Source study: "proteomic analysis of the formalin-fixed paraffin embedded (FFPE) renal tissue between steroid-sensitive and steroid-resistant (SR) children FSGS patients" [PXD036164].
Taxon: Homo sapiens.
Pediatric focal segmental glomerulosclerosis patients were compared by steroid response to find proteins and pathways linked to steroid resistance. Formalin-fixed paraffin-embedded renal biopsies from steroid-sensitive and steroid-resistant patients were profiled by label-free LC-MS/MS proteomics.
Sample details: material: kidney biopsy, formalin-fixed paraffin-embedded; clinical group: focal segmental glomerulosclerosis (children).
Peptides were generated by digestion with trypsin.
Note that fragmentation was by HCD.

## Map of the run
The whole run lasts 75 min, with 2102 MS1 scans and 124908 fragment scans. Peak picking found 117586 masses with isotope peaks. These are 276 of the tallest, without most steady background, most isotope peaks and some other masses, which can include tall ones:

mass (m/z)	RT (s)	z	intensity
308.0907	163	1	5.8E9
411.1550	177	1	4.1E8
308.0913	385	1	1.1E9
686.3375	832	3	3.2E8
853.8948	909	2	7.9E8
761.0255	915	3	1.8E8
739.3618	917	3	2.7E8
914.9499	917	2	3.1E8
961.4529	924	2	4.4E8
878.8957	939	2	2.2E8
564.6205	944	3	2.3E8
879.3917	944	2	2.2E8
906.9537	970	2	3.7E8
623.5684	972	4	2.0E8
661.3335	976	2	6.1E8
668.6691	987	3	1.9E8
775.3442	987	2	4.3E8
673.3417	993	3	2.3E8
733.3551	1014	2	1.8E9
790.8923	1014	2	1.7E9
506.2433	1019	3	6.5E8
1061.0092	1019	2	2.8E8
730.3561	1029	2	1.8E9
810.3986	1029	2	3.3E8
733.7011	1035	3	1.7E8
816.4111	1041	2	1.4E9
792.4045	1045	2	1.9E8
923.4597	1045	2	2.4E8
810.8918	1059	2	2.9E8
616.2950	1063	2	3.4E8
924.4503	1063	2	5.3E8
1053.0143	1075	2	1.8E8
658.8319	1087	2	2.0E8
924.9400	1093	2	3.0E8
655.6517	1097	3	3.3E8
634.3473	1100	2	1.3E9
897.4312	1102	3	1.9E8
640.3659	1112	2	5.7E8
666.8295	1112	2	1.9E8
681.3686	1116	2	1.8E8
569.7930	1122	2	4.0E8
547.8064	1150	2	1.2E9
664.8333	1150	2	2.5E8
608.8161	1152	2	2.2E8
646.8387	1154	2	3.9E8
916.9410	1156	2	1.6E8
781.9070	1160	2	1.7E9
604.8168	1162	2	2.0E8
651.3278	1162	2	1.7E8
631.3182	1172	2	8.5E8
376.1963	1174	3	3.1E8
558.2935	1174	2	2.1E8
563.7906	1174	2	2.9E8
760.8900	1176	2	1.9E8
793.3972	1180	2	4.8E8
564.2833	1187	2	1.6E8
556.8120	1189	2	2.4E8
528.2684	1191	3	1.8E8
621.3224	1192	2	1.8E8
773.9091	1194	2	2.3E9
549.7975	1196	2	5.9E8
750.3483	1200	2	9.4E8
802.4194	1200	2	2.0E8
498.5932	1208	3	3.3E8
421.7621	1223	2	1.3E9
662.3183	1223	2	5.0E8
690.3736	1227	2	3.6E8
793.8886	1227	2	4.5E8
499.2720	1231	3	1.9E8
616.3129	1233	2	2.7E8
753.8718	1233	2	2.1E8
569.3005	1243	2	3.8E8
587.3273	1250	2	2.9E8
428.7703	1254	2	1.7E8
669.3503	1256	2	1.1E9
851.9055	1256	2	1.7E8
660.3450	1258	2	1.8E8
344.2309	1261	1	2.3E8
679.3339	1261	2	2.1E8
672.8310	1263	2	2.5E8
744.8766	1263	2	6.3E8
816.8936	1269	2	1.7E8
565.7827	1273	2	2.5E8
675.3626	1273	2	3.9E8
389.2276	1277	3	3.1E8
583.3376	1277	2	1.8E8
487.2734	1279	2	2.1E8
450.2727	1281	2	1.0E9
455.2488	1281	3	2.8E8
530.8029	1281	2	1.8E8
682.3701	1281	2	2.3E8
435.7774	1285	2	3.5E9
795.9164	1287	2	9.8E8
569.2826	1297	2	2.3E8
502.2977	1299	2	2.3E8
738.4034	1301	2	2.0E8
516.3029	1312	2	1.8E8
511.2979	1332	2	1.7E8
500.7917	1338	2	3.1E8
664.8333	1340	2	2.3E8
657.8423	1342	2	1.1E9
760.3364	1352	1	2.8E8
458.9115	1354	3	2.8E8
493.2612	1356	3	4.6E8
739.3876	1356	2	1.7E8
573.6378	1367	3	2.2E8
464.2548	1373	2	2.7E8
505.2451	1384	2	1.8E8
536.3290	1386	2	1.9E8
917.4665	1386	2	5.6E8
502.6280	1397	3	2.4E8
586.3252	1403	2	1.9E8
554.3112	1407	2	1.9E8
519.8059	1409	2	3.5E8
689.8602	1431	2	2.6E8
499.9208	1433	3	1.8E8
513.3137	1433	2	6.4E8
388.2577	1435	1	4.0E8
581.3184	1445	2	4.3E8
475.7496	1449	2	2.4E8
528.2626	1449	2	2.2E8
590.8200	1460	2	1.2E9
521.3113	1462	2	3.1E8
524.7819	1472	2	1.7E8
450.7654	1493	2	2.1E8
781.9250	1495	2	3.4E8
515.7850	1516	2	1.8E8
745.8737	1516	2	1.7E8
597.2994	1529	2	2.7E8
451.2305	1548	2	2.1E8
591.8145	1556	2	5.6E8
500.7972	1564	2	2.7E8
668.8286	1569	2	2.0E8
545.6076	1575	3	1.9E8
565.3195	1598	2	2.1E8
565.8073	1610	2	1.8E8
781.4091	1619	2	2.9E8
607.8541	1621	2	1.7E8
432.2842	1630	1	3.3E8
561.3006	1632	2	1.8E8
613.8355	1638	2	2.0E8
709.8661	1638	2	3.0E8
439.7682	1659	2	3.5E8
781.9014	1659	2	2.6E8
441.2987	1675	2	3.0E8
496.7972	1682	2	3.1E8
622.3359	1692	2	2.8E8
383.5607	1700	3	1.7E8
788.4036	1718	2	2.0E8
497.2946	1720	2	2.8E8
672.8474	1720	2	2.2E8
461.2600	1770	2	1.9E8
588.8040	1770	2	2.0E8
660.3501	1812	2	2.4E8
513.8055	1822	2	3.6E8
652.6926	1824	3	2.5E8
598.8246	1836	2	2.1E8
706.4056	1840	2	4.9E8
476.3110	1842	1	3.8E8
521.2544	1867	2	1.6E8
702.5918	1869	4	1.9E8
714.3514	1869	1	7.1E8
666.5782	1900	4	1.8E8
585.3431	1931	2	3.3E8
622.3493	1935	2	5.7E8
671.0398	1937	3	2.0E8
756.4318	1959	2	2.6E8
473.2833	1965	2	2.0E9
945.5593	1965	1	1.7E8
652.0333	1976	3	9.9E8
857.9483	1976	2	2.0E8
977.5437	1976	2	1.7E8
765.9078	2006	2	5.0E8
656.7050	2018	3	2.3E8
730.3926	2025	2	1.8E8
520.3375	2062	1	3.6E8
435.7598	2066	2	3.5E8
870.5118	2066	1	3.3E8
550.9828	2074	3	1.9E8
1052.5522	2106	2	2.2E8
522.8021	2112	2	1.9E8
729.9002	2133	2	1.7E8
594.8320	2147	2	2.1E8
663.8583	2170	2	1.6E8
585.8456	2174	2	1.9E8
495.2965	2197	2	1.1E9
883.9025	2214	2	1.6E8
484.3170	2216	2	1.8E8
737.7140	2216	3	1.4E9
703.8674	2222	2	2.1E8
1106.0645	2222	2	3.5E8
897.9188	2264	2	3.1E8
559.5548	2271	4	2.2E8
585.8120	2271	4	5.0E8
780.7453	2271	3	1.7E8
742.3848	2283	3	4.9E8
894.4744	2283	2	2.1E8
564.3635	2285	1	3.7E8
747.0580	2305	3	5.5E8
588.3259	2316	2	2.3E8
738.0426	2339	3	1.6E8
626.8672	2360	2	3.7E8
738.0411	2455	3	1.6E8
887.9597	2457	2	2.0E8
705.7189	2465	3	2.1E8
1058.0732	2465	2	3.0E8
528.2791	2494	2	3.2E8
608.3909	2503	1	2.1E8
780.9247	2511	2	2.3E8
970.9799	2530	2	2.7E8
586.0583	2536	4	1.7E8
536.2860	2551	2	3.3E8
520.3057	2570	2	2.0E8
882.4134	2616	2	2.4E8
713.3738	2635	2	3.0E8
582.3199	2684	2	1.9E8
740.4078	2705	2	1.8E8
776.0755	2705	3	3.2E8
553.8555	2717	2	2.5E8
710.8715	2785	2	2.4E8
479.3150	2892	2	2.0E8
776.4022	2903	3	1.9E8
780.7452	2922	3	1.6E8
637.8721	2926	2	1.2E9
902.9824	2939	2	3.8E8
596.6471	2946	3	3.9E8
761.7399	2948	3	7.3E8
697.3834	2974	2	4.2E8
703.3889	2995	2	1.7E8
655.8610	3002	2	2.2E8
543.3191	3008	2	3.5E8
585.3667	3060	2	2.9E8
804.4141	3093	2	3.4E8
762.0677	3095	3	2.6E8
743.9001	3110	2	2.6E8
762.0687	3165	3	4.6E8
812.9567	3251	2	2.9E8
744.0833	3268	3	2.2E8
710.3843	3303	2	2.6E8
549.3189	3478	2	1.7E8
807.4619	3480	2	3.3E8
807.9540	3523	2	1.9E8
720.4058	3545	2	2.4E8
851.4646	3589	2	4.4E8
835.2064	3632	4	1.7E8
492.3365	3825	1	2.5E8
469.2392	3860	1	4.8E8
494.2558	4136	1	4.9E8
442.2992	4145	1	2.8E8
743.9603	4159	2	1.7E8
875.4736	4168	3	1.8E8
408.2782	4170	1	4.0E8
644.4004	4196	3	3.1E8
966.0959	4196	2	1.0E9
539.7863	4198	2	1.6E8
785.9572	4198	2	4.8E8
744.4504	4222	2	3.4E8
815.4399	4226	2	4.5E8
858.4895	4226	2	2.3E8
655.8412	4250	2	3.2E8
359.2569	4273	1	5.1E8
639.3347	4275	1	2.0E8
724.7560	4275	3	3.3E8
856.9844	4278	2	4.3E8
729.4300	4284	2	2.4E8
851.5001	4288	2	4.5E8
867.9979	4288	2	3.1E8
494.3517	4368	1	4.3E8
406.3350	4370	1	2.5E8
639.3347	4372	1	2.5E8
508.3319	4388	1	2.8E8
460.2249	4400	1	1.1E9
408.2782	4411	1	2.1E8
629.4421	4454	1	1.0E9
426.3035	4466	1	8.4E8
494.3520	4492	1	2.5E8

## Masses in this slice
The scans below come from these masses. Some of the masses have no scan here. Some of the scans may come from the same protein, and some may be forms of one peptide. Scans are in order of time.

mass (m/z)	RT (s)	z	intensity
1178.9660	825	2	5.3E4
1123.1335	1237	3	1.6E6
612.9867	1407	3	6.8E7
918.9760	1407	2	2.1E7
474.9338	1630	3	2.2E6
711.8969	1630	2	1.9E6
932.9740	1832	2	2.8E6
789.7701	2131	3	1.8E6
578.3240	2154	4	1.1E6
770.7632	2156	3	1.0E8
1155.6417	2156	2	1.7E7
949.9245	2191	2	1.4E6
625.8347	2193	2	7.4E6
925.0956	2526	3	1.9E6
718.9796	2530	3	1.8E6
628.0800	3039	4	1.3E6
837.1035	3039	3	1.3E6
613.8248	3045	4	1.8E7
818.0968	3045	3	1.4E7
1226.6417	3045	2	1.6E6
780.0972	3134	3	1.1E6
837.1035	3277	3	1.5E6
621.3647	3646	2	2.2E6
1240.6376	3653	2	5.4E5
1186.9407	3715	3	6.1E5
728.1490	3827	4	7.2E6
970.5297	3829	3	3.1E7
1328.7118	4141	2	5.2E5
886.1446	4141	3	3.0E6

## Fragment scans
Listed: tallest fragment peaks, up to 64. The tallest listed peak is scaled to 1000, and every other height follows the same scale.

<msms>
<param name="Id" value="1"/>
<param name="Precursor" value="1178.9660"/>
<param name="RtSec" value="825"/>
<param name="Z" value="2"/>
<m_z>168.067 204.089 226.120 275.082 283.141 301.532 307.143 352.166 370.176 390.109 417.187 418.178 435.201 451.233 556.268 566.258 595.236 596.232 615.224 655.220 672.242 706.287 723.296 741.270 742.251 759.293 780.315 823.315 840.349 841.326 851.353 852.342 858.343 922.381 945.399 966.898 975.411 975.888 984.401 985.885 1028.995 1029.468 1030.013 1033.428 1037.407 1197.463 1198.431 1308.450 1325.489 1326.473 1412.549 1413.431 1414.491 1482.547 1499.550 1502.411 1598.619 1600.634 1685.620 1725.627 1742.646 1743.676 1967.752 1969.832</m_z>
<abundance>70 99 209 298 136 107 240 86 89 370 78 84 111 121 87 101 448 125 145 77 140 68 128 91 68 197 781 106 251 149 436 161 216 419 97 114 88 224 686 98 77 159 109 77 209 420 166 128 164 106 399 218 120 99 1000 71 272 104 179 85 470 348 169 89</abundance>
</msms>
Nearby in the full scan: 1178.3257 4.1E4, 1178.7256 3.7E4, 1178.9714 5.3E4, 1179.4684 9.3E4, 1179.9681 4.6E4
Proposed peptide: NC(cam)DPQGSVSSQC(cam)DAAGQC(cam)QC(cam)K, 0.99
Peak annotations: 307.14 is y2, 435.20 is y3, 595.24 is y4, 723.30 is y5, 780.32 is y6, 851.35 is y7, 922.38 is y8, 1037.41 is y9, 1197.46 is y10, 1325.49 is y11, 1412.55 is y12, 1499.55 is y13, 1598.62 is y14, 984.40 is y18++, 275.08 is b2, 390.11 is b3, 615.22 is b5, 672.24 is b6, 858.34 is b8, 418.18 is y3-NH3, 1482.55 is y13-NH3, 975.41 is y18-H2O++, 975.89 is y18-NH3++, 655.22 is b6-NH3, 741.27 is b7-H2O, 742.25 is b7-NH3, 841.33 is b8-NH3, 226.12 is internal PQ, 283.14 is internal PQG, 370.18 is internal PQGS

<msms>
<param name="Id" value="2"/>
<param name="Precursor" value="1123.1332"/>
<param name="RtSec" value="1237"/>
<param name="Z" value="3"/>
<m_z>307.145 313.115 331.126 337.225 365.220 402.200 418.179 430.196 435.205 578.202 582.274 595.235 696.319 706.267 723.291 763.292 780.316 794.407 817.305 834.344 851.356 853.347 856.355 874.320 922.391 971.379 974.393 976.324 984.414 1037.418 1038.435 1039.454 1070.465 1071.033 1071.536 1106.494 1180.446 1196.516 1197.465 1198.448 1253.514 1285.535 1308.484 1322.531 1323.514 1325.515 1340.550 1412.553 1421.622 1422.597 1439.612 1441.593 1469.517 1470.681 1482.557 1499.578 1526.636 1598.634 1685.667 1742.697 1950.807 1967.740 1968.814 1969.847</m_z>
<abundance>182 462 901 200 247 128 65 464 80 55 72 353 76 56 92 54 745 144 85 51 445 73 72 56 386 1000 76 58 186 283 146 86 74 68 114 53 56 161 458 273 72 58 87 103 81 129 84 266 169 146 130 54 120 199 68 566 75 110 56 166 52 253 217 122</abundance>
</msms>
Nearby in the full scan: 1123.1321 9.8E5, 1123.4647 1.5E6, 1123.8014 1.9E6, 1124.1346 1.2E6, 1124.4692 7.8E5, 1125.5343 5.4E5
Relative to scan 1, the neutral mass is about 1010.46 Da heavier. The peaks in common include that scan's y7, y8, y9, y11, y12, y13, y14 and y18++. Shifted by that mass: that scan's b2 to 1285.54 (b12 here).
Proposed peptide: DSQVPGPIGC(cam)NC(cam)DPQGSVSSQC(cam)DAAGQC(cam)QC(cam)K, 0.99
Peak annotations: 307.15 is y2, 435.21 is y3, 595.24 is y4, 723.29 is y5, 780.32 is y6, 851.36 is y7, 922.39 is y8, 1037.42 is y9, 1325.52 is y11, 1412.55 is y12, 1499.58 is y13, 1598.63 is y14, 1685.67 is y15, 1742.70 is y16, 984.41 is y18++, 331.13 is b3, 430.20 is b4, 794.41 is b8, 1285.54 is b12, 418.18 is y3-NH3, 706.27 is y5-NH3, 763.29 is y6-NH3, 1308.48 is y11-NH3, 1482.56 is y13-NH3, 834.34 is y15-H2O++, 313.12 is b3-H2O, 402.20 is a4, 365.22 is internal PGPI, 582.27 is internal PGPIGC(cam)

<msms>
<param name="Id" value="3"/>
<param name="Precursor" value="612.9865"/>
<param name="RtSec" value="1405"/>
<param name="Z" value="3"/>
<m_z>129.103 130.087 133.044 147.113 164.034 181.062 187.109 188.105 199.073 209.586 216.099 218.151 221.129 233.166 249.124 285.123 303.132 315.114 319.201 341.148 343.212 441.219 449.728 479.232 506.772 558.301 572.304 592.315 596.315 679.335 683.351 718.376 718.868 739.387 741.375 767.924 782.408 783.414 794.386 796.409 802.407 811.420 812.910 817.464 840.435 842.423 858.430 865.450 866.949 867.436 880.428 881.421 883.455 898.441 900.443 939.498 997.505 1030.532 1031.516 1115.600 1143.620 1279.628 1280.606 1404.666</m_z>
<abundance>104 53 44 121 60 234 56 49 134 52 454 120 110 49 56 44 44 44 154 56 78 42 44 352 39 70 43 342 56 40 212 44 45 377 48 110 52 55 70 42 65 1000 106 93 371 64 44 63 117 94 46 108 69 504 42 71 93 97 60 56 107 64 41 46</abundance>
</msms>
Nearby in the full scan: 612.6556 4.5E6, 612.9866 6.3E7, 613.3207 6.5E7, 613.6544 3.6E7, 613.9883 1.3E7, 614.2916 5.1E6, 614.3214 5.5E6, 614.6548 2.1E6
Proposed peptide: SQSVRPGADVTFIC(cam)TAK, 0.99
Peak annotations: 147.11 is y1, 218.15 is y2, 319.20 is y3, 479.23 is y4, 592.32 is y5, 739.39 is y6, 840.44 is y7, 939.50 is y8, 1279.63 is y12, 718.38 is y13++, 811.42 is y15++, 216.10 is b2, 303.13 is b3, 558.30 is b5, 783.41 is b8, 898.44 is b9, 449.73 is b9++, 997.51 is b10, 129.10 is y1-H2O, 130.09 is y1-NH3, 866.95 is y16-NH3++, 199.07 is b2-NH3, 285.12 is b3-H2O, 880.43 is b9-H2O, 881.42 is b9-NH3, 188.11 is a2, 187.11 is internal SV, 221.13 is internal TF-CO, 249.12 is internal TF, 341.15 is internal PGAD, 343.21 is internal SVR, 133.04 is Imm-C(cam)

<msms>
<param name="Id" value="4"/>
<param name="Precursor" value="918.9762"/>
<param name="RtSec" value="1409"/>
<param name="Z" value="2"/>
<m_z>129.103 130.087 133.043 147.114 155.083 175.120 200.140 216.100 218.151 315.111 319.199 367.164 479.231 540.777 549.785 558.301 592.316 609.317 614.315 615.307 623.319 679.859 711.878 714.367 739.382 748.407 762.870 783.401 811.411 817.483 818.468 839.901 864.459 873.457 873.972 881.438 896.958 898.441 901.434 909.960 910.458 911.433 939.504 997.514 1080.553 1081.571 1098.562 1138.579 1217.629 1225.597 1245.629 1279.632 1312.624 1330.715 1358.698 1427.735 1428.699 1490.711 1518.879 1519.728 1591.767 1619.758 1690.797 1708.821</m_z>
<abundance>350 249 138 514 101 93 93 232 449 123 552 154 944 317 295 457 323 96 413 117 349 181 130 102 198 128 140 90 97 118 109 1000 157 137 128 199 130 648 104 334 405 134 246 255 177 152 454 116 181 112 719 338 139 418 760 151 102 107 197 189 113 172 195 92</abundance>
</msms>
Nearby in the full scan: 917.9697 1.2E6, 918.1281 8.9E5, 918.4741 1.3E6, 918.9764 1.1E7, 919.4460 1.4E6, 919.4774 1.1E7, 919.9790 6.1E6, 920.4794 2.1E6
Same neutral mass as scan 3, in a different charge state and at about the same time. Shared peaks include that scan's y2, y3, y4, y5, y6, y8, y12 and y15++.
Proposed peptide: SQSVRPGADVTFIC(cam)TAK, 0.99
Peak annotations: 147.11 is y1, 218.15 is y2, 319.20 is y3, 479.23 is y4, 592.32 is y5, 739.38 is y6, 939.50 is y8, 1279.63 is y12, 811.41 is y15++, 216.10 is b2, 558.30 is b5, 783.40 is b8, 898.44 is b9, 997.51 is b10, 1098.56 is b11, 549.79 is b11++, 1245.63 is b12, 623.32 is b12++, 1358.70 is b13, 679.86 is b13++, 1690.80 is b16, 129.10 is y1-H2O, 130.09 is y1-NH3, 200.14 is y2-H2O, 1080.55 is b11-H2O, 540.78 is b11-H2O++, 614.32 is b12-H2O++, 1217.63 is a12, 1330.72 is a13, 909.96 is parent-H2O++, 910.46 is parent-NH3++, 155.08 is internal PG, 133.04 is Imm-C(cam)

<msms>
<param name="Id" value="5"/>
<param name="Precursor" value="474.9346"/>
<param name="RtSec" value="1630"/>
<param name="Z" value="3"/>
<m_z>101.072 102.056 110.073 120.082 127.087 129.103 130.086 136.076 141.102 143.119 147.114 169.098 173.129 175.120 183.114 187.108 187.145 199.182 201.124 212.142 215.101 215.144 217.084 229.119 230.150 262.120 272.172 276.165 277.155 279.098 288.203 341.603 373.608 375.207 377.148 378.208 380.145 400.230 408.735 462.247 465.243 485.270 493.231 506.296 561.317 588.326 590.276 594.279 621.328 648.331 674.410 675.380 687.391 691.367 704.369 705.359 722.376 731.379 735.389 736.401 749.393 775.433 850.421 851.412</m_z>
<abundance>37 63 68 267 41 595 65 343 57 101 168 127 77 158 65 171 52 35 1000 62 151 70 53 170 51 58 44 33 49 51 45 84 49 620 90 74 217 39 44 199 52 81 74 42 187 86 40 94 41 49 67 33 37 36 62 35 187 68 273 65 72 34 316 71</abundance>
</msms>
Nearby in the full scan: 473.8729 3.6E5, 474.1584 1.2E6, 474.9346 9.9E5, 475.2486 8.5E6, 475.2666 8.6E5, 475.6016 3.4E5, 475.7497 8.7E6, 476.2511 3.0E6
Proposed peptide: SK(me)SPAYTLVWTR, 0.85
Peak annotations: 175.12 is y1, 276.17 is y2, 462.25 is y3, 561.32 is y4, 674.41 is y5, 775.43 is y6, 230.15 is b2, 485.27 is b5, 648.33 is b6, 749.39 is b7, 588.33 is y10-H2O++, 212.14 is b2-H2O, 731.38 is b7-H2O, 136.08 is Imm-Y

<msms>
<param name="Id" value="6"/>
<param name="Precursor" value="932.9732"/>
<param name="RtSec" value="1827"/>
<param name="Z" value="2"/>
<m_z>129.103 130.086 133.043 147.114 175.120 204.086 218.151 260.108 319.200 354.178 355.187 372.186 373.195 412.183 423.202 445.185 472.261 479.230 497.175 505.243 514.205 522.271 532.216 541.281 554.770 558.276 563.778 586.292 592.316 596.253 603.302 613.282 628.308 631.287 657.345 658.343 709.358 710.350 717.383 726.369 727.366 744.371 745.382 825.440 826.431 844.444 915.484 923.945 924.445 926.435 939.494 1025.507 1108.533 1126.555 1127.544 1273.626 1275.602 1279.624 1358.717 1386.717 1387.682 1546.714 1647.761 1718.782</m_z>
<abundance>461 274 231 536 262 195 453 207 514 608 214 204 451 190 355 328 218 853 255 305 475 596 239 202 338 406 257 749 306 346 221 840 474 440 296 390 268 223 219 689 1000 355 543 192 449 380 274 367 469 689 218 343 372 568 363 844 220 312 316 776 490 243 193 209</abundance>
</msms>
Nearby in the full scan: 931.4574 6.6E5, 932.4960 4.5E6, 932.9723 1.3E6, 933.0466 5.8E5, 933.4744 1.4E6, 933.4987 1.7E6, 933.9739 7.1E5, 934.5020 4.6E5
Relative to scan 4, this peptide measures about 27.99 Da heavier. Recurring here: scan 4's y1, y2, y3, y4, y5, y8 and y12. Shifted by that mass, divided by the ion's charge: that scan's b5 to 586.29, b9 to 926.44, b10 to 1025.51, b11 to 1126.56, b11++ to 563.78.
Proposed peptide: (fo)-SQSVRPGADVTFIC(cam)TAK, 0.80
Peak annotations: 147.11 is y1, 218.15 is y2, 319.20 is y3, 479.23 is y4, 592.32 is y5, 939.49 is y8, 1279.62 is y12, 586.29 is b5, 926.44 is b9, 1025.51 is b10, 1126.56 is b11, 563.78 is b11++, 1273.63 is b12, 1386.72 is b13, 1546.71 is b14, 1647.76 is b15, 129.10 is y1-H2O, 130.09 is y1-NH3, 709.36 is y13-H2O++, 412.18 is b4-H2O, 1108.53 is b11-H2O, 554.77 is b11-H2O++, 628.31 is b12-H2O++, 1358.72 is a13, 923.95 is parent-H2O++, 924.45 is parent-NH3++, 133.04 is Imm-C(cam)

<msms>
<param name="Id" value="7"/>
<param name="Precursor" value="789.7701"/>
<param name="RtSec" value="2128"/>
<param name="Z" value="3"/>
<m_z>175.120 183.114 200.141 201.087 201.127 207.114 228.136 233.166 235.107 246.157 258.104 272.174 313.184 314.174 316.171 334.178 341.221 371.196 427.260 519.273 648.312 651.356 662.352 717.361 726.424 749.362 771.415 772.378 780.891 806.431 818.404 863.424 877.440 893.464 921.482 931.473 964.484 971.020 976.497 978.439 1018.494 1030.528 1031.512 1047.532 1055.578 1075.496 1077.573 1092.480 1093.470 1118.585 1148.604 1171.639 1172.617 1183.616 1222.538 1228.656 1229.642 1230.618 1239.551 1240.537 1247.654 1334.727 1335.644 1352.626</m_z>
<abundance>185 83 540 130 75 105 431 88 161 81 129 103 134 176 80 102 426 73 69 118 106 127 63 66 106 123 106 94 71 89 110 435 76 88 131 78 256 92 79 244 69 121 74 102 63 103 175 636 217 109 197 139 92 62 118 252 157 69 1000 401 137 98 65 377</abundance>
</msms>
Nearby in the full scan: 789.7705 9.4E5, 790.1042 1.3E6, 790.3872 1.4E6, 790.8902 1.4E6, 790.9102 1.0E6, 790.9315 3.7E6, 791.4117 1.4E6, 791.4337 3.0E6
Proposed peptide: AELLVTEAPSKPITVTVE(cam)EQR, 0.20 or AELLVTEAPSKPITVTVEE(cam)QR, 0.20
Positional isomers that this scan does not fully resolve.
Peak annotations for the leading candidate: 175.12 is y1, 717.36 is y5, 818.40 is y6, 1228.66 is y10, 806.43 is y14++, 921.48 is y16++, 971.02 is y17++, 1148.60 is y20++, 201.09 is b2, 314.17 is b3, 427.26 is b4

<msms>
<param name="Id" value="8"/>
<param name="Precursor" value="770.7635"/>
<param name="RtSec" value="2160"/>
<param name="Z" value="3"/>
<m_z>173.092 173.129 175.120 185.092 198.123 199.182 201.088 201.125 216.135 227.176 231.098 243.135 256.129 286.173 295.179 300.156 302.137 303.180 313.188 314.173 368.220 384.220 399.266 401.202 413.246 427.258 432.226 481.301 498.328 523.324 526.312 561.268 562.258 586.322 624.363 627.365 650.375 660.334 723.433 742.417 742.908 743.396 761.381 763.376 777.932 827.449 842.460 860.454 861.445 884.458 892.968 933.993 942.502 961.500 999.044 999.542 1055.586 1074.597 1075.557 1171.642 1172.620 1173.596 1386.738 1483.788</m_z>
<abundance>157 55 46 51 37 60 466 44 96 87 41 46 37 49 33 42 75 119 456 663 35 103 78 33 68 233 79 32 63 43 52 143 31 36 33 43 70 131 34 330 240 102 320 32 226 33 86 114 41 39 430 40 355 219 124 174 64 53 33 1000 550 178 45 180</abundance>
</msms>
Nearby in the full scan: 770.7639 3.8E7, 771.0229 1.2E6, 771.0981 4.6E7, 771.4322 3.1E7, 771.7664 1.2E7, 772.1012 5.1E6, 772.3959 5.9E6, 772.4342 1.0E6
Proposed peptide: AELLVTEAPSKPITVTVEEQR, 0.99
Peak annotations: 175.12 is y1, 303.18 is y2, 432.23 is y3, 561.27 is y4, 660.33 is y5, 761.38 is y6, 860.45 is y7, 961.50 is y8, 1074.60 is y9, 1171.64 is y10, 586.32 is y10++, 650.38 is y11++, 1386.74 is y12, 1483.79 is y13, 742.42 is y13++, 777.93 is y14++, 842.46 is y15++, 892.97 is y16++, 942.50 is y17++, 999.04 is y18++, 1055.59 is y19++, 201.09 is b2, 314.17 is b3, 427.26 is b4, 627.37 is b6, 827.45 is b8, 884.46 is y16-NH3++, 933.99 is y17-NH3++, 173.09 is a2, 286.17 is a3, 399.27 is a4, 173.13 is internal VT-CO, 185.09 is internal PS, 198.12 is internal SK-H2O, 199.18 is internal LL-CO, 201.13 is internal VT, 216.14 is internal SK, 227.18 is internal LL, 231.10 is internal TE, 243.14 is internal EL, 256.13 is internal APS, 295.18 is internal PSK-H2O, 302.14 is internal TEA, 313.19 is internal PSK, 401.20 is internal VTEA, 523.32 is internal PSKPI, 999.54 is y18++ M+1

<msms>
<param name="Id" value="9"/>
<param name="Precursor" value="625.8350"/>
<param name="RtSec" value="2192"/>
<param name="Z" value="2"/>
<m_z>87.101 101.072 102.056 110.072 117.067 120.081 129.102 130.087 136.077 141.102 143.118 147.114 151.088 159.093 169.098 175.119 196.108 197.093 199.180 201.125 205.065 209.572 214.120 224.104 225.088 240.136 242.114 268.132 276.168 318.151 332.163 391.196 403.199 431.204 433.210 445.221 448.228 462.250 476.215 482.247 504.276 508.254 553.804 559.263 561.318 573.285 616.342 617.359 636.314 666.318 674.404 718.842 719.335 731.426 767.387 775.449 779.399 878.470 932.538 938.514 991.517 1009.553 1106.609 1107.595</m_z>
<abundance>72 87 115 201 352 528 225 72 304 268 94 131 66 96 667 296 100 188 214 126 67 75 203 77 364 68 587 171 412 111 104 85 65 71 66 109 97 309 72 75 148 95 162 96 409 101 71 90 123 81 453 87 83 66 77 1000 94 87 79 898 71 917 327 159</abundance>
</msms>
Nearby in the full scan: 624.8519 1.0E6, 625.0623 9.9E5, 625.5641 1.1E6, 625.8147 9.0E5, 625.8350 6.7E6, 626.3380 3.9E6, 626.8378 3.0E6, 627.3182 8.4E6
Against scan 5, this peptide measures about 172.13 Da lighter. Recurring here: scan 5's y1, y2, y3, y4, y5 and y6. Moved by the same mass: that scan's b6 to 476.22 (b4 here).
Proposed peptide: (cam)-SPAYTLVWTR, 0.85
Peak annotations: 175.12 is y1, 276.17 is y2, 462.25 is y3, 561.32 is y4, 674.40 is y5, 775.45 is y6, 938.51 is y7, 1009.55 is y8, 1106.61 is y9, 553.80 is y9++, 242.11 is b2, 476.22 is b4, 445.22 is y3-NH3, 224.10 is b2-H2O, 117.07 is a1, 214.12 is a2, 141.10 is internal PA-CO, 169.10 is internal PA, 332.16 is internal PAY, 433.21 is internal PAYT, 136.08 is Imm-Y, 159.09 is Imm-W

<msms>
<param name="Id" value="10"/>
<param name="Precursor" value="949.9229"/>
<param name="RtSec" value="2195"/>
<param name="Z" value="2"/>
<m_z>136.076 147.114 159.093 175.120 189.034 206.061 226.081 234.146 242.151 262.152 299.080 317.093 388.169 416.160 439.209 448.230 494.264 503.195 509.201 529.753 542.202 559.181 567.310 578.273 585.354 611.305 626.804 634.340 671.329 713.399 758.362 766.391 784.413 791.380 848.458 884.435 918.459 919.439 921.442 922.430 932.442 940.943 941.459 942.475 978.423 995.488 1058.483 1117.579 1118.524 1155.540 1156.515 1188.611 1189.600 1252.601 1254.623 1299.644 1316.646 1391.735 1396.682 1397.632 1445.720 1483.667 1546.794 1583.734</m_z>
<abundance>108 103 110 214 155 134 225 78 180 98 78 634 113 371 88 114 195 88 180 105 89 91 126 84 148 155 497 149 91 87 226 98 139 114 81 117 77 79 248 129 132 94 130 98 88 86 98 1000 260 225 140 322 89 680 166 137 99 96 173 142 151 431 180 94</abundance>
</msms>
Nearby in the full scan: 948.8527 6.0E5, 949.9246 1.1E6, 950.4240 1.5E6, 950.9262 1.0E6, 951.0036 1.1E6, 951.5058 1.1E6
Proposed peptide: (fo)-C(cam)QVSGSPPHYFYWSR, 0.90
Peak annotations: 175.12 is y1, 262.15 is y2, 448.23 is y3, 611.31 is y4, 758.36 is y5, 921.44 is y6, 1058.48 is y7, 529.75 is y7++, 1155.54 is y8, 578.27 is y8++, 1252.60 is y9, 626.80 is y9++, 1483.67 is y12, 189.03 is b1, 317.09 is b2, 416.16 is b3, 503.20 is b4, 978.42 is b9, 299.08 is b2-H2O, 542.20 is b5-H2O, 388.17 is a3, 136.08 is Imm-Y, 159.09 is Imm-W

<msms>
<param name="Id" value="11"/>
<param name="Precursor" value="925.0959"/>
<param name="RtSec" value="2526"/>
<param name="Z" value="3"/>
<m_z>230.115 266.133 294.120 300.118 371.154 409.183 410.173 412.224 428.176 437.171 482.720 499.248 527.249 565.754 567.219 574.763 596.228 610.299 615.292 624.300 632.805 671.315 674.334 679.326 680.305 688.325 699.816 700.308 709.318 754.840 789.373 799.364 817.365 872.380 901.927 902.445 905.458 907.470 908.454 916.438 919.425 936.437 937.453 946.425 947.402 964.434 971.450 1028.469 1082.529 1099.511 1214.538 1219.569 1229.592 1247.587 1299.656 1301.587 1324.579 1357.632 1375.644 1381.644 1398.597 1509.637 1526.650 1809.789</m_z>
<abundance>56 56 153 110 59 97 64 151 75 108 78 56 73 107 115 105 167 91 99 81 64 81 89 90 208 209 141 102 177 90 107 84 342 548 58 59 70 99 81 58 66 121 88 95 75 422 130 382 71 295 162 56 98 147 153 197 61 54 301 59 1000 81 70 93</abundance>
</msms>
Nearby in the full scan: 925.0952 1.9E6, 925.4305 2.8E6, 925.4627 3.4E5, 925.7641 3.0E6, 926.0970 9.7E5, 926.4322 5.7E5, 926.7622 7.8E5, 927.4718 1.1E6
Proposed peptide: (fo)-HQGSELHFPSVQPSDAGVYIC(cam)TC(cam)R, 0.75
Peak annotations: 596.23 is y4, 709.32 is y5, 872.38 is y6, 971.45 is y7, 1028.47 is y8, 1099.51 is y9, 1214.54 is y10, 1301.59 is y11, 699.82 is y12++, 294.12 is b2, 567.22 is b5, 680.31 is b6, 817.37 is b7, 409.18 is b7++, 964.43 is b8, 482.72 is b8++, 574.76 is b10++, 1247.59 is b11, 624.30 is b11++, 1375.64 is b12, 688.33 is b12++, 428.18 is y6-NH3++, 1509.64 is y13-NH3, 754.84 is y13-H2O++, 799.36 is b7-H2O, 946.43 is b8-H2O, 947.40 is b8-NH3, 565.75 is b10-H2O++, 1229.59 is b11-H2O, 615.29 is b11-H2O++, 1357.63 is b12-H2O, 679.33 is b12-H2O++, 789.37 is a7, 936.44 is a8, 919.43 is parent-NH3+++, 412.22 is internal PSVQ, 527.25 is internal PSDAGV

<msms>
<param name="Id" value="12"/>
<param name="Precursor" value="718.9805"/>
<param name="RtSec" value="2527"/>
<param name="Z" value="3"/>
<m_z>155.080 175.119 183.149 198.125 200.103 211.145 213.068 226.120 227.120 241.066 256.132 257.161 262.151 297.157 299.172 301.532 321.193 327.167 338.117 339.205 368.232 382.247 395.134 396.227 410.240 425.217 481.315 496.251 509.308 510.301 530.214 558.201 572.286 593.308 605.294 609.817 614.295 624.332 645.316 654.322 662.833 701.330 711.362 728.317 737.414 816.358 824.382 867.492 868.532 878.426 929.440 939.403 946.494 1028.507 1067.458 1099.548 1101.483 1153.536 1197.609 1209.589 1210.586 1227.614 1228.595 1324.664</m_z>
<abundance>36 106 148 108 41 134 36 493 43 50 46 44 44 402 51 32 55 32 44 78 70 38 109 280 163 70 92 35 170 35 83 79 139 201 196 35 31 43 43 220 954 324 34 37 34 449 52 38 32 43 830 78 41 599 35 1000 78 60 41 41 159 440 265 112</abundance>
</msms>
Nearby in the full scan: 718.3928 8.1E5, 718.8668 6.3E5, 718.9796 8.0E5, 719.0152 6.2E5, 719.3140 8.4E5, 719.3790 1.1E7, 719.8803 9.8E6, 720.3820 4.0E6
Proposed peptide: C(pyrocam)PPGYIGLSC(cam)QDC(cam)APGYTR, 0.40
Peak annotations: 175.12 is y1, 496.25 is y4, 593.31 is y5, 297.16 is y5++, 824.38 is y7, 939.40 is y8, 1067.46 is y9, 241.07 is b2, 338.12 is b3, 395.13 is b4, 558.20 is b5, 728.32 is b7, 213.07 is a2

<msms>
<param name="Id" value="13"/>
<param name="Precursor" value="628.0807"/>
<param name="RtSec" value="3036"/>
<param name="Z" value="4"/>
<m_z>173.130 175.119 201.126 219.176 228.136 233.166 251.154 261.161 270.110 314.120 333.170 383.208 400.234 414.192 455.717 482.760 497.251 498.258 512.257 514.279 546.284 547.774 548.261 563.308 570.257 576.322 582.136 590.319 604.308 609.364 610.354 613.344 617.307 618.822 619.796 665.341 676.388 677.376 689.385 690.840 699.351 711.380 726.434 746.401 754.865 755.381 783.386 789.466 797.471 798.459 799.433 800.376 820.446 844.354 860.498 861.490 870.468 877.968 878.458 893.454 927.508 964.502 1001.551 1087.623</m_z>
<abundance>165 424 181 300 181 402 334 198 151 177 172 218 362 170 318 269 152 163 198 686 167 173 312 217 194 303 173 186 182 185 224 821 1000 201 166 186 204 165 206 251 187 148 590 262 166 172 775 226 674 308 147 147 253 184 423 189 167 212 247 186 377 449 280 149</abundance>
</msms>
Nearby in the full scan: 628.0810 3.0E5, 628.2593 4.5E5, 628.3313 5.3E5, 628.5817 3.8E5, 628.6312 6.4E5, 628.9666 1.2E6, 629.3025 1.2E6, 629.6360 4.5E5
Proposed peptide: HLISTH(cam)FAPGDFQGFALVNPQR, 0.55 or (cam)-HLISTHFAPGDFQGFALVNPQR, 0.10 or H(cam)LISTHFAPGDFQGFALVNPQR, 0.05
Positional isomers that this scan does not fully resolve.
Peak annotations for the leading candidate: 175.12 is y1, 400.23 is y3, 514.28 is y4, 613.34 is y5, 726.43 is y6, 797.47 is y7, 1001.55 is y9, 251.15 is b2, 746.40 is b6, 893.45 is b7, 964.50 is b8, 482.76 is b8++, 617.31 is b11++, 690.84 is b12++, 754.87 is b13++, 783.39 is b14++, 383.21 is y3-NH3, 497.25 is y4-NH3, 927.51 is y8-NH3, 173.13 is internal IS-CO, 201.13 is internal IS, 270.11 is internal PGD

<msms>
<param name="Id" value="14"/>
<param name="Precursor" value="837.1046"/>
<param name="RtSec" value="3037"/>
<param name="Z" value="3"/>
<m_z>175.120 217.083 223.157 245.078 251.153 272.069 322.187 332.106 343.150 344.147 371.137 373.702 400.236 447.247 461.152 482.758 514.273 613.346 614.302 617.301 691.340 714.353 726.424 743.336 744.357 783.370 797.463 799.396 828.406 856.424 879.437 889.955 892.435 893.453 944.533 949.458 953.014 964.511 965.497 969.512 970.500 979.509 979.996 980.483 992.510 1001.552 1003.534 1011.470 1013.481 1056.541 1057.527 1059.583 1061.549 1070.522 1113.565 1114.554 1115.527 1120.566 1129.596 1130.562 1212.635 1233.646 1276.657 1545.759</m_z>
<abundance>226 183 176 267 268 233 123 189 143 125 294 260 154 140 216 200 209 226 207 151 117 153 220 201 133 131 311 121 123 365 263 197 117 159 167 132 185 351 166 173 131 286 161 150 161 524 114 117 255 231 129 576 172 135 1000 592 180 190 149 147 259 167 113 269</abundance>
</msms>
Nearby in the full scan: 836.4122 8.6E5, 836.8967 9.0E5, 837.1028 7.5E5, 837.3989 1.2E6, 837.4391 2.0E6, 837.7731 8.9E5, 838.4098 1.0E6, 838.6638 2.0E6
Proposed peptide: HLISTH(cam)FAPGDFQGFALVNPQR, 0.65
Peak annotations: 175.12 is y1, 400.24 is y3, 514.27 is y4, 613.35 is y5, 726.42 is y6, 797.46 is y7, 944.53 is y8, 1001.55 is y9, 1129.60 is y10, 1276.66 is y11, 1545.76 is y14, 251.15 is b2, 373.70 is b6++, 893.45 is b7, 964.51 is b8, 482.76 is b8++, 1061.55 is b9, 617.30 is b11++, 783.37 is b14++, 892.44 is b16++, 970.50 is y17-H2O++, 223.16 is a2

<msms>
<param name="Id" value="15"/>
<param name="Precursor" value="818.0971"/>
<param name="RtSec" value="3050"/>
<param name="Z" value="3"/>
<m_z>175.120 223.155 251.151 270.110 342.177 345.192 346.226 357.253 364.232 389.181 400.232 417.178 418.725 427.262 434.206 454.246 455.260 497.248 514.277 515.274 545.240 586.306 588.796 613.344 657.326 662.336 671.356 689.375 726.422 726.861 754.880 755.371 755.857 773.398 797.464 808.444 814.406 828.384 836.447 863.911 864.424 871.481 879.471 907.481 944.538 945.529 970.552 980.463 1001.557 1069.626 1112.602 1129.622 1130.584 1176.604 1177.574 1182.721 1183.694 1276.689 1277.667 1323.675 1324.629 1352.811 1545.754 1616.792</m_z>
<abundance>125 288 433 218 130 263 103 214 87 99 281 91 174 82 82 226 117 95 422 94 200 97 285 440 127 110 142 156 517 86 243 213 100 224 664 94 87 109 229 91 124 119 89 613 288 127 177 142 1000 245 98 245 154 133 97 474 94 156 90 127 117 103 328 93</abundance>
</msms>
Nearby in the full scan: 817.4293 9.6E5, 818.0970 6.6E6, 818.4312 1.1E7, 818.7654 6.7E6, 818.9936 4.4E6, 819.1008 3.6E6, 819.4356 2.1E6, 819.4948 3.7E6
Proposed peptide: HLISTHFAPGDFQGFALVNPQR, 0.99
Peak annotations: 175.12 is y1, 400.23 is y3, 514.28 is y4, 613.34 is y5, 726.42 is y6, 797.46 is y7, 944.54 is y8, 1001.56 is y9, 1129.62 is y10, 1276.69 is y11, 773.40 is y14++, 251.15 is b2, 364.23 is b3, 689.38 is b6, 345.19 is b6++, 836.45 is b7, 418.73 is b7++, 907.48 is b8, 454.25 is b8++, 588.80 is b11++, 662.34 is b12++, 754.88 is b14++, 863.91 is b16++, 497.25 is y4-NH3, 1112.60 is y10-NH3, 346.23 is b3-H2O, 671.36 is b6-H2O, 1130.58 is b21-H2O++, 223.16 is a2, 808.44 is a7, 270.11 is internal PGD, 417.18 is internal PGDF, 545.24 is internal PGDFQ

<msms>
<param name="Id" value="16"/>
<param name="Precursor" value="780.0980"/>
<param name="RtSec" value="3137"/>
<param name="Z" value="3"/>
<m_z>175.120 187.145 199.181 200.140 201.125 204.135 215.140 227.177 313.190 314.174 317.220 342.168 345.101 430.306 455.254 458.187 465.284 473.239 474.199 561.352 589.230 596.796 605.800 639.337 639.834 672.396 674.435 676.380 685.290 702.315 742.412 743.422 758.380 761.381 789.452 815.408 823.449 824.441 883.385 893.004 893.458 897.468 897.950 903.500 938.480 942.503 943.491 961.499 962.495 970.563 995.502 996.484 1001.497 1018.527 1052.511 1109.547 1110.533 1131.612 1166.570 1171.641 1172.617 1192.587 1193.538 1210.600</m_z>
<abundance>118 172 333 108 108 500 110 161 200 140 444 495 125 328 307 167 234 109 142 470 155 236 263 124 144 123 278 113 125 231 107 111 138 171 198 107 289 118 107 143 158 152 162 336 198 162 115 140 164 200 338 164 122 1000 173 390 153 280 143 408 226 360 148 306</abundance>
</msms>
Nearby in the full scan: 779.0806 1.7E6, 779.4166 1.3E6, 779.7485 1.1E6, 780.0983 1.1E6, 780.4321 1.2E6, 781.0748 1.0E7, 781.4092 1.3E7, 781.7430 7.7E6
Proposed peptide: (fo)-AELLVTEAPSKPITVTVEEQR, 0.35
Peak annotations: 175.12 is y1, 761.38 is y6, 961.50 is y8, 1171.64 is y10, 742.41 is y13++, 942.50 is y17++, 342.17 is b3, 455.25 is b4, 789.45 is b15++, 943.49 is y8-H2O, 314.17 is a3, 313.19 is internal PSK, 962.50 is y8 M+1

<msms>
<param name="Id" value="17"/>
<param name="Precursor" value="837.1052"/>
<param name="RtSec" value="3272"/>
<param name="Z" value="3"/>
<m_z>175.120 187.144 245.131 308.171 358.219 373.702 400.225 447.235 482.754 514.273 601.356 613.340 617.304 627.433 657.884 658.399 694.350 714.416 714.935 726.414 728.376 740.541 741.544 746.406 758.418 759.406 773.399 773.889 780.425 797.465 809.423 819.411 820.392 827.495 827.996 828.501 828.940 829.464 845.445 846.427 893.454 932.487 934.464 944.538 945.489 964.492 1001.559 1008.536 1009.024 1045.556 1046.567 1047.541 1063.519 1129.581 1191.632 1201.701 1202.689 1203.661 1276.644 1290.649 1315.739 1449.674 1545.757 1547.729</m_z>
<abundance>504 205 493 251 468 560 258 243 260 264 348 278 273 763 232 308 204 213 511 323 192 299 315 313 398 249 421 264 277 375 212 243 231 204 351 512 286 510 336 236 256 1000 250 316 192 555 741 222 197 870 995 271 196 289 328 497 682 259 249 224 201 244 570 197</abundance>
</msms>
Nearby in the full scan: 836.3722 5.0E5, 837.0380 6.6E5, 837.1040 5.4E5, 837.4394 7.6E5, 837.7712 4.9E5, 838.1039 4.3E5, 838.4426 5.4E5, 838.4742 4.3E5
Compared with scan 15, the neutral mass is about 57.02 Da heavier. Recurring here: scan 15's y3, y4, y5, y6, y7, y8, y9 and y14++. Moved by the same mass, divided by the ion's charge: scan 15's b2 to 308.17, b6 to 746.41, b6++ to 373.70, b7 to 893.45, b7++ to 447.24.
Proposed peptide: H(cam)LISTHFAPGDFQGFALVNPQR, 0.55 or (cam)-HLISTHFAPGDFQGFALVNPQR, 0.10
Positional isomers that this scan does not fully resolve.
Peak annotations for the leading candidate: 175.12 is y1, 400.23 is y3, 514.27 is y4, 613.34 is y5, 726.41 is y6, 797.47 is y7, 944.54 is y8, 1001.56 is y9, 1545.76 is y14, 773.40 is y14++, 308.17 is b2, 746.41 is b6, 373.70 is b6++, 893.45 is b7, 447.24 is b7++, 964.49 is b8, 482.75 is b8++, 617.30 is b11++, 780.43 is y7-NH3, 728.38 is b6-H2O, 1547.73 is b14-H2O

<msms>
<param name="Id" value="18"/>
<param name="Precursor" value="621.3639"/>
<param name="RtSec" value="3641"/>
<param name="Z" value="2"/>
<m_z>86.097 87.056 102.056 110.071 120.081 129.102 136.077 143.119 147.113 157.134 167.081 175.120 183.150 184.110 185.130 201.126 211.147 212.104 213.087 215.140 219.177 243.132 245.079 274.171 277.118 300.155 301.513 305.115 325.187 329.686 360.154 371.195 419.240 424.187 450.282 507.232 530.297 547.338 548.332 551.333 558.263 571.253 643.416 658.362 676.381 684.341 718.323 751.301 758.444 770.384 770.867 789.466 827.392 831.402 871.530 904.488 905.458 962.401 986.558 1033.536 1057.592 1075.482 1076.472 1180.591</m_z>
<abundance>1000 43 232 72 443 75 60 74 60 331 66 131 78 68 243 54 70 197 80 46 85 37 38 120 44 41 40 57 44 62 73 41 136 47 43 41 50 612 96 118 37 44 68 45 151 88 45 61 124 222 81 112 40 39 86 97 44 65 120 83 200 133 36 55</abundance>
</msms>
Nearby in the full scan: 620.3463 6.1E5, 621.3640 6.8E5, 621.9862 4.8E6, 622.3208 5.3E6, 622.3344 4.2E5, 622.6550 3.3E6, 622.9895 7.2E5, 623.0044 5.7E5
Proposed peptide: ALADLDELLIR, 0.99
Peak annotations: 175.12 is y1, 643.42 is y5, 758.44 is y6, 871.53 is y7, 986.56 is y8, 1057.59 is y9, 185.13 is b2, 371.20 is b4, 157.13 is a2, 300.16 is internal LAD, 86.10 is Imm-L/I, 102.06 is Imm-E

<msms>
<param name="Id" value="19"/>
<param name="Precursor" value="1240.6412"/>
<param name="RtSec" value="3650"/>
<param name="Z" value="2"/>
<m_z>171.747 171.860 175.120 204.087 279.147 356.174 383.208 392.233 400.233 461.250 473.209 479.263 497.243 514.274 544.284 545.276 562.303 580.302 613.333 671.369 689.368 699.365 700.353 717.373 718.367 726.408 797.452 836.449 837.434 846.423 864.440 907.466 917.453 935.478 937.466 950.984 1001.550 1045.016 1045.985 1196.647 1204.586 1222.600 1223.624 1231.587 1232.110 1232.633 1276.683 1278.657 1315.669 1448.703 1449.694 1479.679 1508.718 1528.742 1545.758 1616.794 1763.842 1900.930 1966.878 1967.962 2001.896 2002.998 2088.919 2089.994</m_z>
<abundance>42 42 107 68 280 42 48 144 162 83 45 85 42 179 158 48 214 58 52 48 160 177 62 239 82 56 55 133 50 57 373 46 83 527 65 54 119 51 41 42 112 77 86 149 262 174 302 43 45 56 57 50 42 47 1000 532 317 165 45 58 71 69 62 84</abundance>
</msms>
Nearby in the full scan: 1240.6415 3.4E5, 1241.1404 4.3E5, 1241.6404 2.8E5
Against scan 15, this peptide measures about 28.00 Da heavier. The peaks in common include scan 15's y1, y3, y4, y5, y7, y9 and y11. Moved by the same mass: that scan's b2 to 279.15, b3 to 392.23, b6 to 717.37, b7 to 864.44, b8 to 935.48.
Proposed peptide: (fo)-HLISTHFAPGDFQGFALVNPQR, 0.90
Peak annotations: 175.12 is y1, 400.23 is y3, 514.27 is y4, 613.33 is y5, 797.45 is y7, 1001.55 is y9, 1276.68 is y11, 1448.70 is y13, 1545.76 is y14, 1616.79 is y15, 1900.93 is y17, 950.98 is y17++, 1045.02 is y19++, 279.15 is b2, 392.23 is b3, 479.26 is b4, 580.30 is b5, 717.37 is b6, 864.44 is b7, 935.48 is b8, 1204.59 is b11, 1479.68 is b13, 383.21 is y3-NH3, 497.24 is y4-NH3, 1528.74 is y14-NH3, 461.25 is b4-H2O, 562.30 is b5-H2O, 699.37 is b6-H2O, 846.42 is b7-H2O, 917.45 is b8-H2O, 1232.11 is parent-NH3++, 356.17 is internal HFA

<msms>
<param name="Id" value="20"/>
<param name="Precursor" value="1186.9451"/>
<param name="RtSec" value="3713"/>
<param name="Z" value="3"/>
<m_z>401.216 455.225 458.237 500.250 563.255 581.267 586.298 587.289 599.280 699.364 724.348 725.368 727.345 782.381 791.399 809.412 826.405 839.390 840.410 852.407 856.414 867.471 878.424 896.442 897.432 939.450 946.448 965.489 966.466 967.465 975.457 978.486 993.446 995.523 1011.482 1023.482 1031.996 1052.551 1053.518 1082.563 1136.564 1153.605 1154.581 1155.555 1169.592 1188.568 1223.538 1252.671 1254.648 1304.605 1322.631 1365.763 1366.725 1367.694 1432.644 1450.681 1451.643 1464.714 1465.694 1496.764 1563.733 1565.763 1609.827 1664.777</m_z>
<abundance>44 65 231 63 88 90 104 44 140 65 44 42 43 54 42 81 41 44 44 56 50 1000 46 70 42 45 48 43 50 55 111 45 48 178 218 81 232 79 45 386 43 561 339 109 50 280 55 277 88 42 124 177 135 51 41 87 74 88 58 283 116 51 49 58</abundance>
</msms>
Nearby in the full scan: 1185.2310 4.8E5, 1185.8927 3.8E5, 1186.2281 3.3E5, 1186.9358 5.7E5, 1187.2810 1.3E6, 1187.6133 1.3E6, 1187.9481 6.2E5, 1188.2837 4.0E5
Proposed peptide: TAGPQGSPLSDPDVQITGNNIMLVASQPALQGPER, 0.99
Peak annotations: 401.22 is y3, 458.24 is y4, 586.30 is y5, 867.47 is y8, 995.52 is y9, 1082.56 is y10, 1153.61 is y11, 1252.67 is y12, 1365.76 is y13, 1496.76 is y14, 455.23 is b5, 599.28 is b7, 809.41 is b9, 896.44 is b10, 1011.48 is b11, 1223.54 is b13, 1322.63 is b14, 1450.68 is b15, 978.49 is y9-NH3, 1136.56 is y11-NH3, 581.27 is b7-H2O, 791.40 is b9-H2O, 878.42 is b10-H2O, 993.45 is b11-H2O, 1304.61 is b14-H2O, 1432.64 is b15-H2O

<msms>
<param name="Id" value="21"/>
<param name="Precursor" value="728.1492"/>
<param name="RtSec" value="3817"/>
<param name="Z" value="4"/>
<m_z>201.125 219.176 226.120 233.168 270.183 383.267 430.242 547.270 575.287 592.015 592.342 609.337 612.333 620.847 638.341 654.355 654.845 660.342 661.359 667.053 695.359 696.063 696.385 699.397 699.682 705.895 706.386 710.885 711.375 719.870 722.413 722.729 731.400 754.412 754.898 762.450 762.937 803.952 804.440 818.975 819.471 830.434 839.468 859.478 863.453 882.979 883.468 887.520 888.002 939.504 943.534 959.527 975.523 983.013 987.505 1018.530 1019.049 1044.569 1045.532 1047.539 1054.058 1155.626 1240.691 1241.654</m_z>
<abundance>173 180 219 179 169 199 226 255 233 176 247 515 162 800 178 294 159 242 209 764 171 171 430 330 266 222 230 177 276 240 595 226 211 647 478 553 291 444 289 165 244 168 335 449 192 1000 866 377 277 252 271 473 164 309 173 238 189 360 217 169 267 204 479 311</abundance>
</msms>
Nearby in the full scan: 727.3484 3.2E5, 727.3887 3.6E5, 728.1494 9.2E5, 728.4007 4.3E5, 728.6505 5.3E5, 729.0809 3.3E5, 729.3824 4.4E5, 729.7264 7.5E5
Proposed peptide: ATFSSVPLAASISAVSLEVAQPGPSNRPR, 0.90
Peak annotations: 654.36 is y12++, 710.89 is y13++, 754.41 is y14++, 803.95 is y15++, 839.47 is y16++, 882.98 is y17++, 939.50 is y18++, 983.01 is y19++, 1018.53 is y20++, 1054.06 is y21++, 612.33 is y5-NH3, 863.45 is y8-NH3, 830.43 is y16-H2O++, 575.29 is b6-H2O

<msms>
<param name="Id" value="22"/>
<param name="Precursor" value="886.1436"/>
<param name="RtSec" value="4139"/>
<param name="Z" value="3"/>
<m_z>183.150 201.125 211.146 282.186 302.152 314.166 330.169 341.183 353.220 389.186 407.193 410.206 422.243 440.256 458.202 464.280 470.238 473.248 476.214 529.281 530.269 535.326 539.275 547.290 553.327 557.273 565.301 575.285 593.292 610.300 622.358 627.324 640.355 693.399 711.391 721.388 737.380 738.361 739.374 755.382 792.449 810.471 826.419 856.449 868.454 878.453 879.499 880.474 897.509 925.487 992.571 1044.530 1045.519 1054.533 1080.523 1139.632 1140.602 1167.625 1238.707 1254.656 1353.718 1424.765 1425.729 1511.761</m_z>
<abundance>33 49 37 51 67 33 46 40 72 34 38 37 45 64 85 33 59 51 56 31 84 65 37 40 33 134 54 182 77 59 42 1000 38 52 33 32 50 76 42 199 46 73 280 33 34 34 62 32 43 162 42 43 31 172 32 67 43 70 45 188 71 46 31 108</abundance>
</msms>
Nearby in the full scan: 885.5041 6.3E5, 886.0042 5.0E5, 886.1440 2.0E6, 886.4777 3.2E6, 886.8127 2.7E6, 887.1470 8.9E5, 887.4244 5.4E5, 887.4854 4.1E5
Proposed peptide: ATFSSVPLAASISAVSLEVAQPGPSNR, 0.99
Peak annotations: 473.25 is y4, 530.27 is y5, 627.32 is y6, 314.17 is y6++, 755.38 is y7, 826.42 is y8, 925.49 is y9, 1054.53 is y10, 1167.63 is y11, 1254.66 is y12, 1353.72 is y13, 1424.77 is y14, 856.45 is y17++, 407.19 is b4, 593.29 is b6, 610.30 is y6-NH3, 737.38 is y7-H2O, 738.36 is y7-NH3, 302.15 is b3-H2O, 389.19 is b4-H2O, 476.21 is b5-H2O, 575.29 is b6-H2O, 565.30 is a6, 183.15 is internal PL-CO, 201.13 is internal SI, 211.15 is internal PL, 330.17 is internal SLE, 353.22 is internal PLAA

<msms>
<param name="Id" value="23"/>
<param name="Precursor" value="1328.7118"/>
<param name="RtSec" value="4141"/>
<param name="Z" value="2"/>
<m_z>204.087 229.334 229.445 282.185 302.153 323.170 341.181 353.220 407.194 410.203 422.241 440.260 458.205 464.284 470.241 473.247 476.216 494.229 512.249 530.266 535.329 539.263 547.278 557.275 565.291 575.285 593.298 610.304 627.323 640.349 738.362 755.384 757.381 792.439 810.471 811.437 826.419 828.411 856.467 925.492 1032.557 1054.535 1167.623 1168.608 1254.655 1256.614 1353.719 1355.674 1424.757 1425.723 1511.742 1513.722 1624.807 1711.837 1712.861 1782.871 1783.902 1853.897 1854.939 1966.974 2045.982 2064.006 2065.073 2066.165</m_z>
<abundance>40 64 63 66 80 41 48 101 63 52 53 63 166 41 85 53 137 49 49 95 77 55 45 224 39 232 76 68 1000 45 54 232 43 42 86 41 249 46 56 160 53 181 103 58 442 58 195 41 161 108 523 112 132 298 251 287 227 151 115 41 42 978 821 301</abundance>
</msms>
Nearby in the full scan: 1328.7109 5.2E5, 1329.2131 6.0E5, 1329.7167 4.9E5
The same neutral mass as scan 22, at another charge and at about the same time. The peaks in common include that scan's y8, y9, y10, y11, y12, y13, y14 and y17++.
Proposed peptide: ATFSSVPLAASISAVSLEVAQPGPSNR, 0.99
Peak annotations: 473.25 is y4, 530.27 is y5, 627.32 is y6, 755.38 is y7, 826.42 is y8, 925.49 is y9, 1054.54 is y10, 1167.62 is y11, 1254.66 is y12, 1353.72 is y13, 1424.76 is y14, 856.47 is y17++, 1032.56 is y21++, 407.19 is b4, 494.23 is b5, 593.30 is b6, 610.30 is y6-NH3, 738.36 is y7-NH3, 302.15 is b3-H2O, 476.22 is b5-H2O, 575.29 is b6-H2O, 282.19 is internal PLA, 353.22 is internal PLAA

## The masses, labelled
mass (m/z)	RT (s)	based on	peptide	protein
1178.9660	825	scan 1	NC(cam)DPQGSVSSQC(cam)DAAGQC(cam)QC(cam)K	HSPG2
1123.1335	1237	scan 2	DSQVPGPIGC(cam)NC(cam)DPQGSVSSQC(cam)DAAGQC(cam)QC(cam)K	HSPG2
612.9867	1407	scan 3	SQSVRPGADVTFIC(cam)TAK	HSPG2
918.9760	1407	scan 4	SQSVRPGADVTFIC(cam)TAK	HSPG2
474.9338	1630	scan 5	SK(me)SPAYTLVWTR	HSPG2
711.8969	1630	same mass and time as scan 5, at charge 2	SK(me)SPAYTLVWTR	HSPG2
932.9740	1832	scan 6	(fo)-SQSVRPGADVTFIC(cam)TAK (uncertain)	HSPG2, if the peptide is right
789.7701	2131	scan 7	AELLVTEAPSKPITVTVE(cam)EQR (only a guess)	HSPG2, if the peptide is right
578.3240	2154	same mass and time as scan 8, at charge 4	AELLVTEAPSKPITVTVEEQR	HSPG2
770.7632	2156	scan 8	AELLVTEAPSKPITVTVEEQR	HSPG2
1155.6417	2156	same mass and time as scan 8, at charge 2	AELLVTEAPSKPITVTVEEQR	HSPG2
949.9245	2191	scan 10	(fo)-C(cam)QVSGSPPHYFYWSR	HSPG2
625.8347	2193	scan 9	(cam)-SPAYTLVWTR	HSPG2
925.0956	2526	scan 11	(fo)-HQGSELHFPSVQPSDAGVYIC(cam)TC(cam)R (uncertain)	HSPG2, if the peptide is right
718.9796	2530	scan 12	C(pyrocam)PPGYIGLSC(cam)QDC(cam)APGYTR (only a guess)	HSPG2, if the peptide is right
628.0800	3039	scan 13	HLISTH(cam)FAPGDFQGFALVNPQR (uncertain)	HSPG2, if the peptide is right
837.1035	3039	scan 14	HLISTH(cam)FAPGDFQGFALVNPQR (uncertain)	HSPG2, if the peptide is right
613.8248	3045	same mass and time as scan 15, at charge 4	HLISTHFAPGDFQGFALVNPQR	HSPG2
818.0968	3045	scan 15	HLISTHFAPGDFQGFALVNPQR	HSPG2
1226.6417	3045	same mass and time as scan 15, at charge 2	HLISTHFAPGDFQGFALVNPQR	HSPG2
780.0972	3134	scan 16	(fo)-AELLVTEAPSKPITVTVEEQR (only a guess)	HSPG2, if the peptide is right
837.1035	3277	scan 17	H(cam)LISTHFAPGDFQGFALVNPQR (uncertain)	HSPG2, if the peptide is right
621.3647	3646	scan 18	ALADLDELLIR	HSPG2
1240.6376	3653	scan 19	(fo)-HLISTHFAPGDFQGFALVNPQR	HSPG2
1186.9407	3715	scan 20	TAGPQGSPLSDPDVQITGNNIMLVASQPALQGPER	HSPG2
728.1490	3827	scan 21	ATFSSVPLAASISAVSLEVAQPGPSNRPR	HSPG2
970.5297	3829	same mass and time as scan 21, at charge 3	ATFSSVPLAASISAVSLEVAQPGPSNRPR	HSPG2
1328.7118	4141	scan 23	ATFSSVPLAASISAVSLEVAQPGPSNR	HSPG2
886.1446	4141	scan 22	ATFSSVPLAASISAVSLEVAQPGPSNR	HSPG2

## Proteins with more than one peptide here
- Scans 1, 2, 3, 4, 5, 8, 9, 10, 15, 18, 19, 20, 21, 22 and 23: 12 peptides of Basement membrane-specific heparan sulfate proteoglycan core protein (HSPG2, P98160). These scans cover residues 1266-1296, 1342-1363, 1422-1456, 1484-1523, 1698-1712 and 1759-1808 of its 4391 residues. Scans 6, 7, 11, 12, 13, 14, 16 and 17 may belong here too.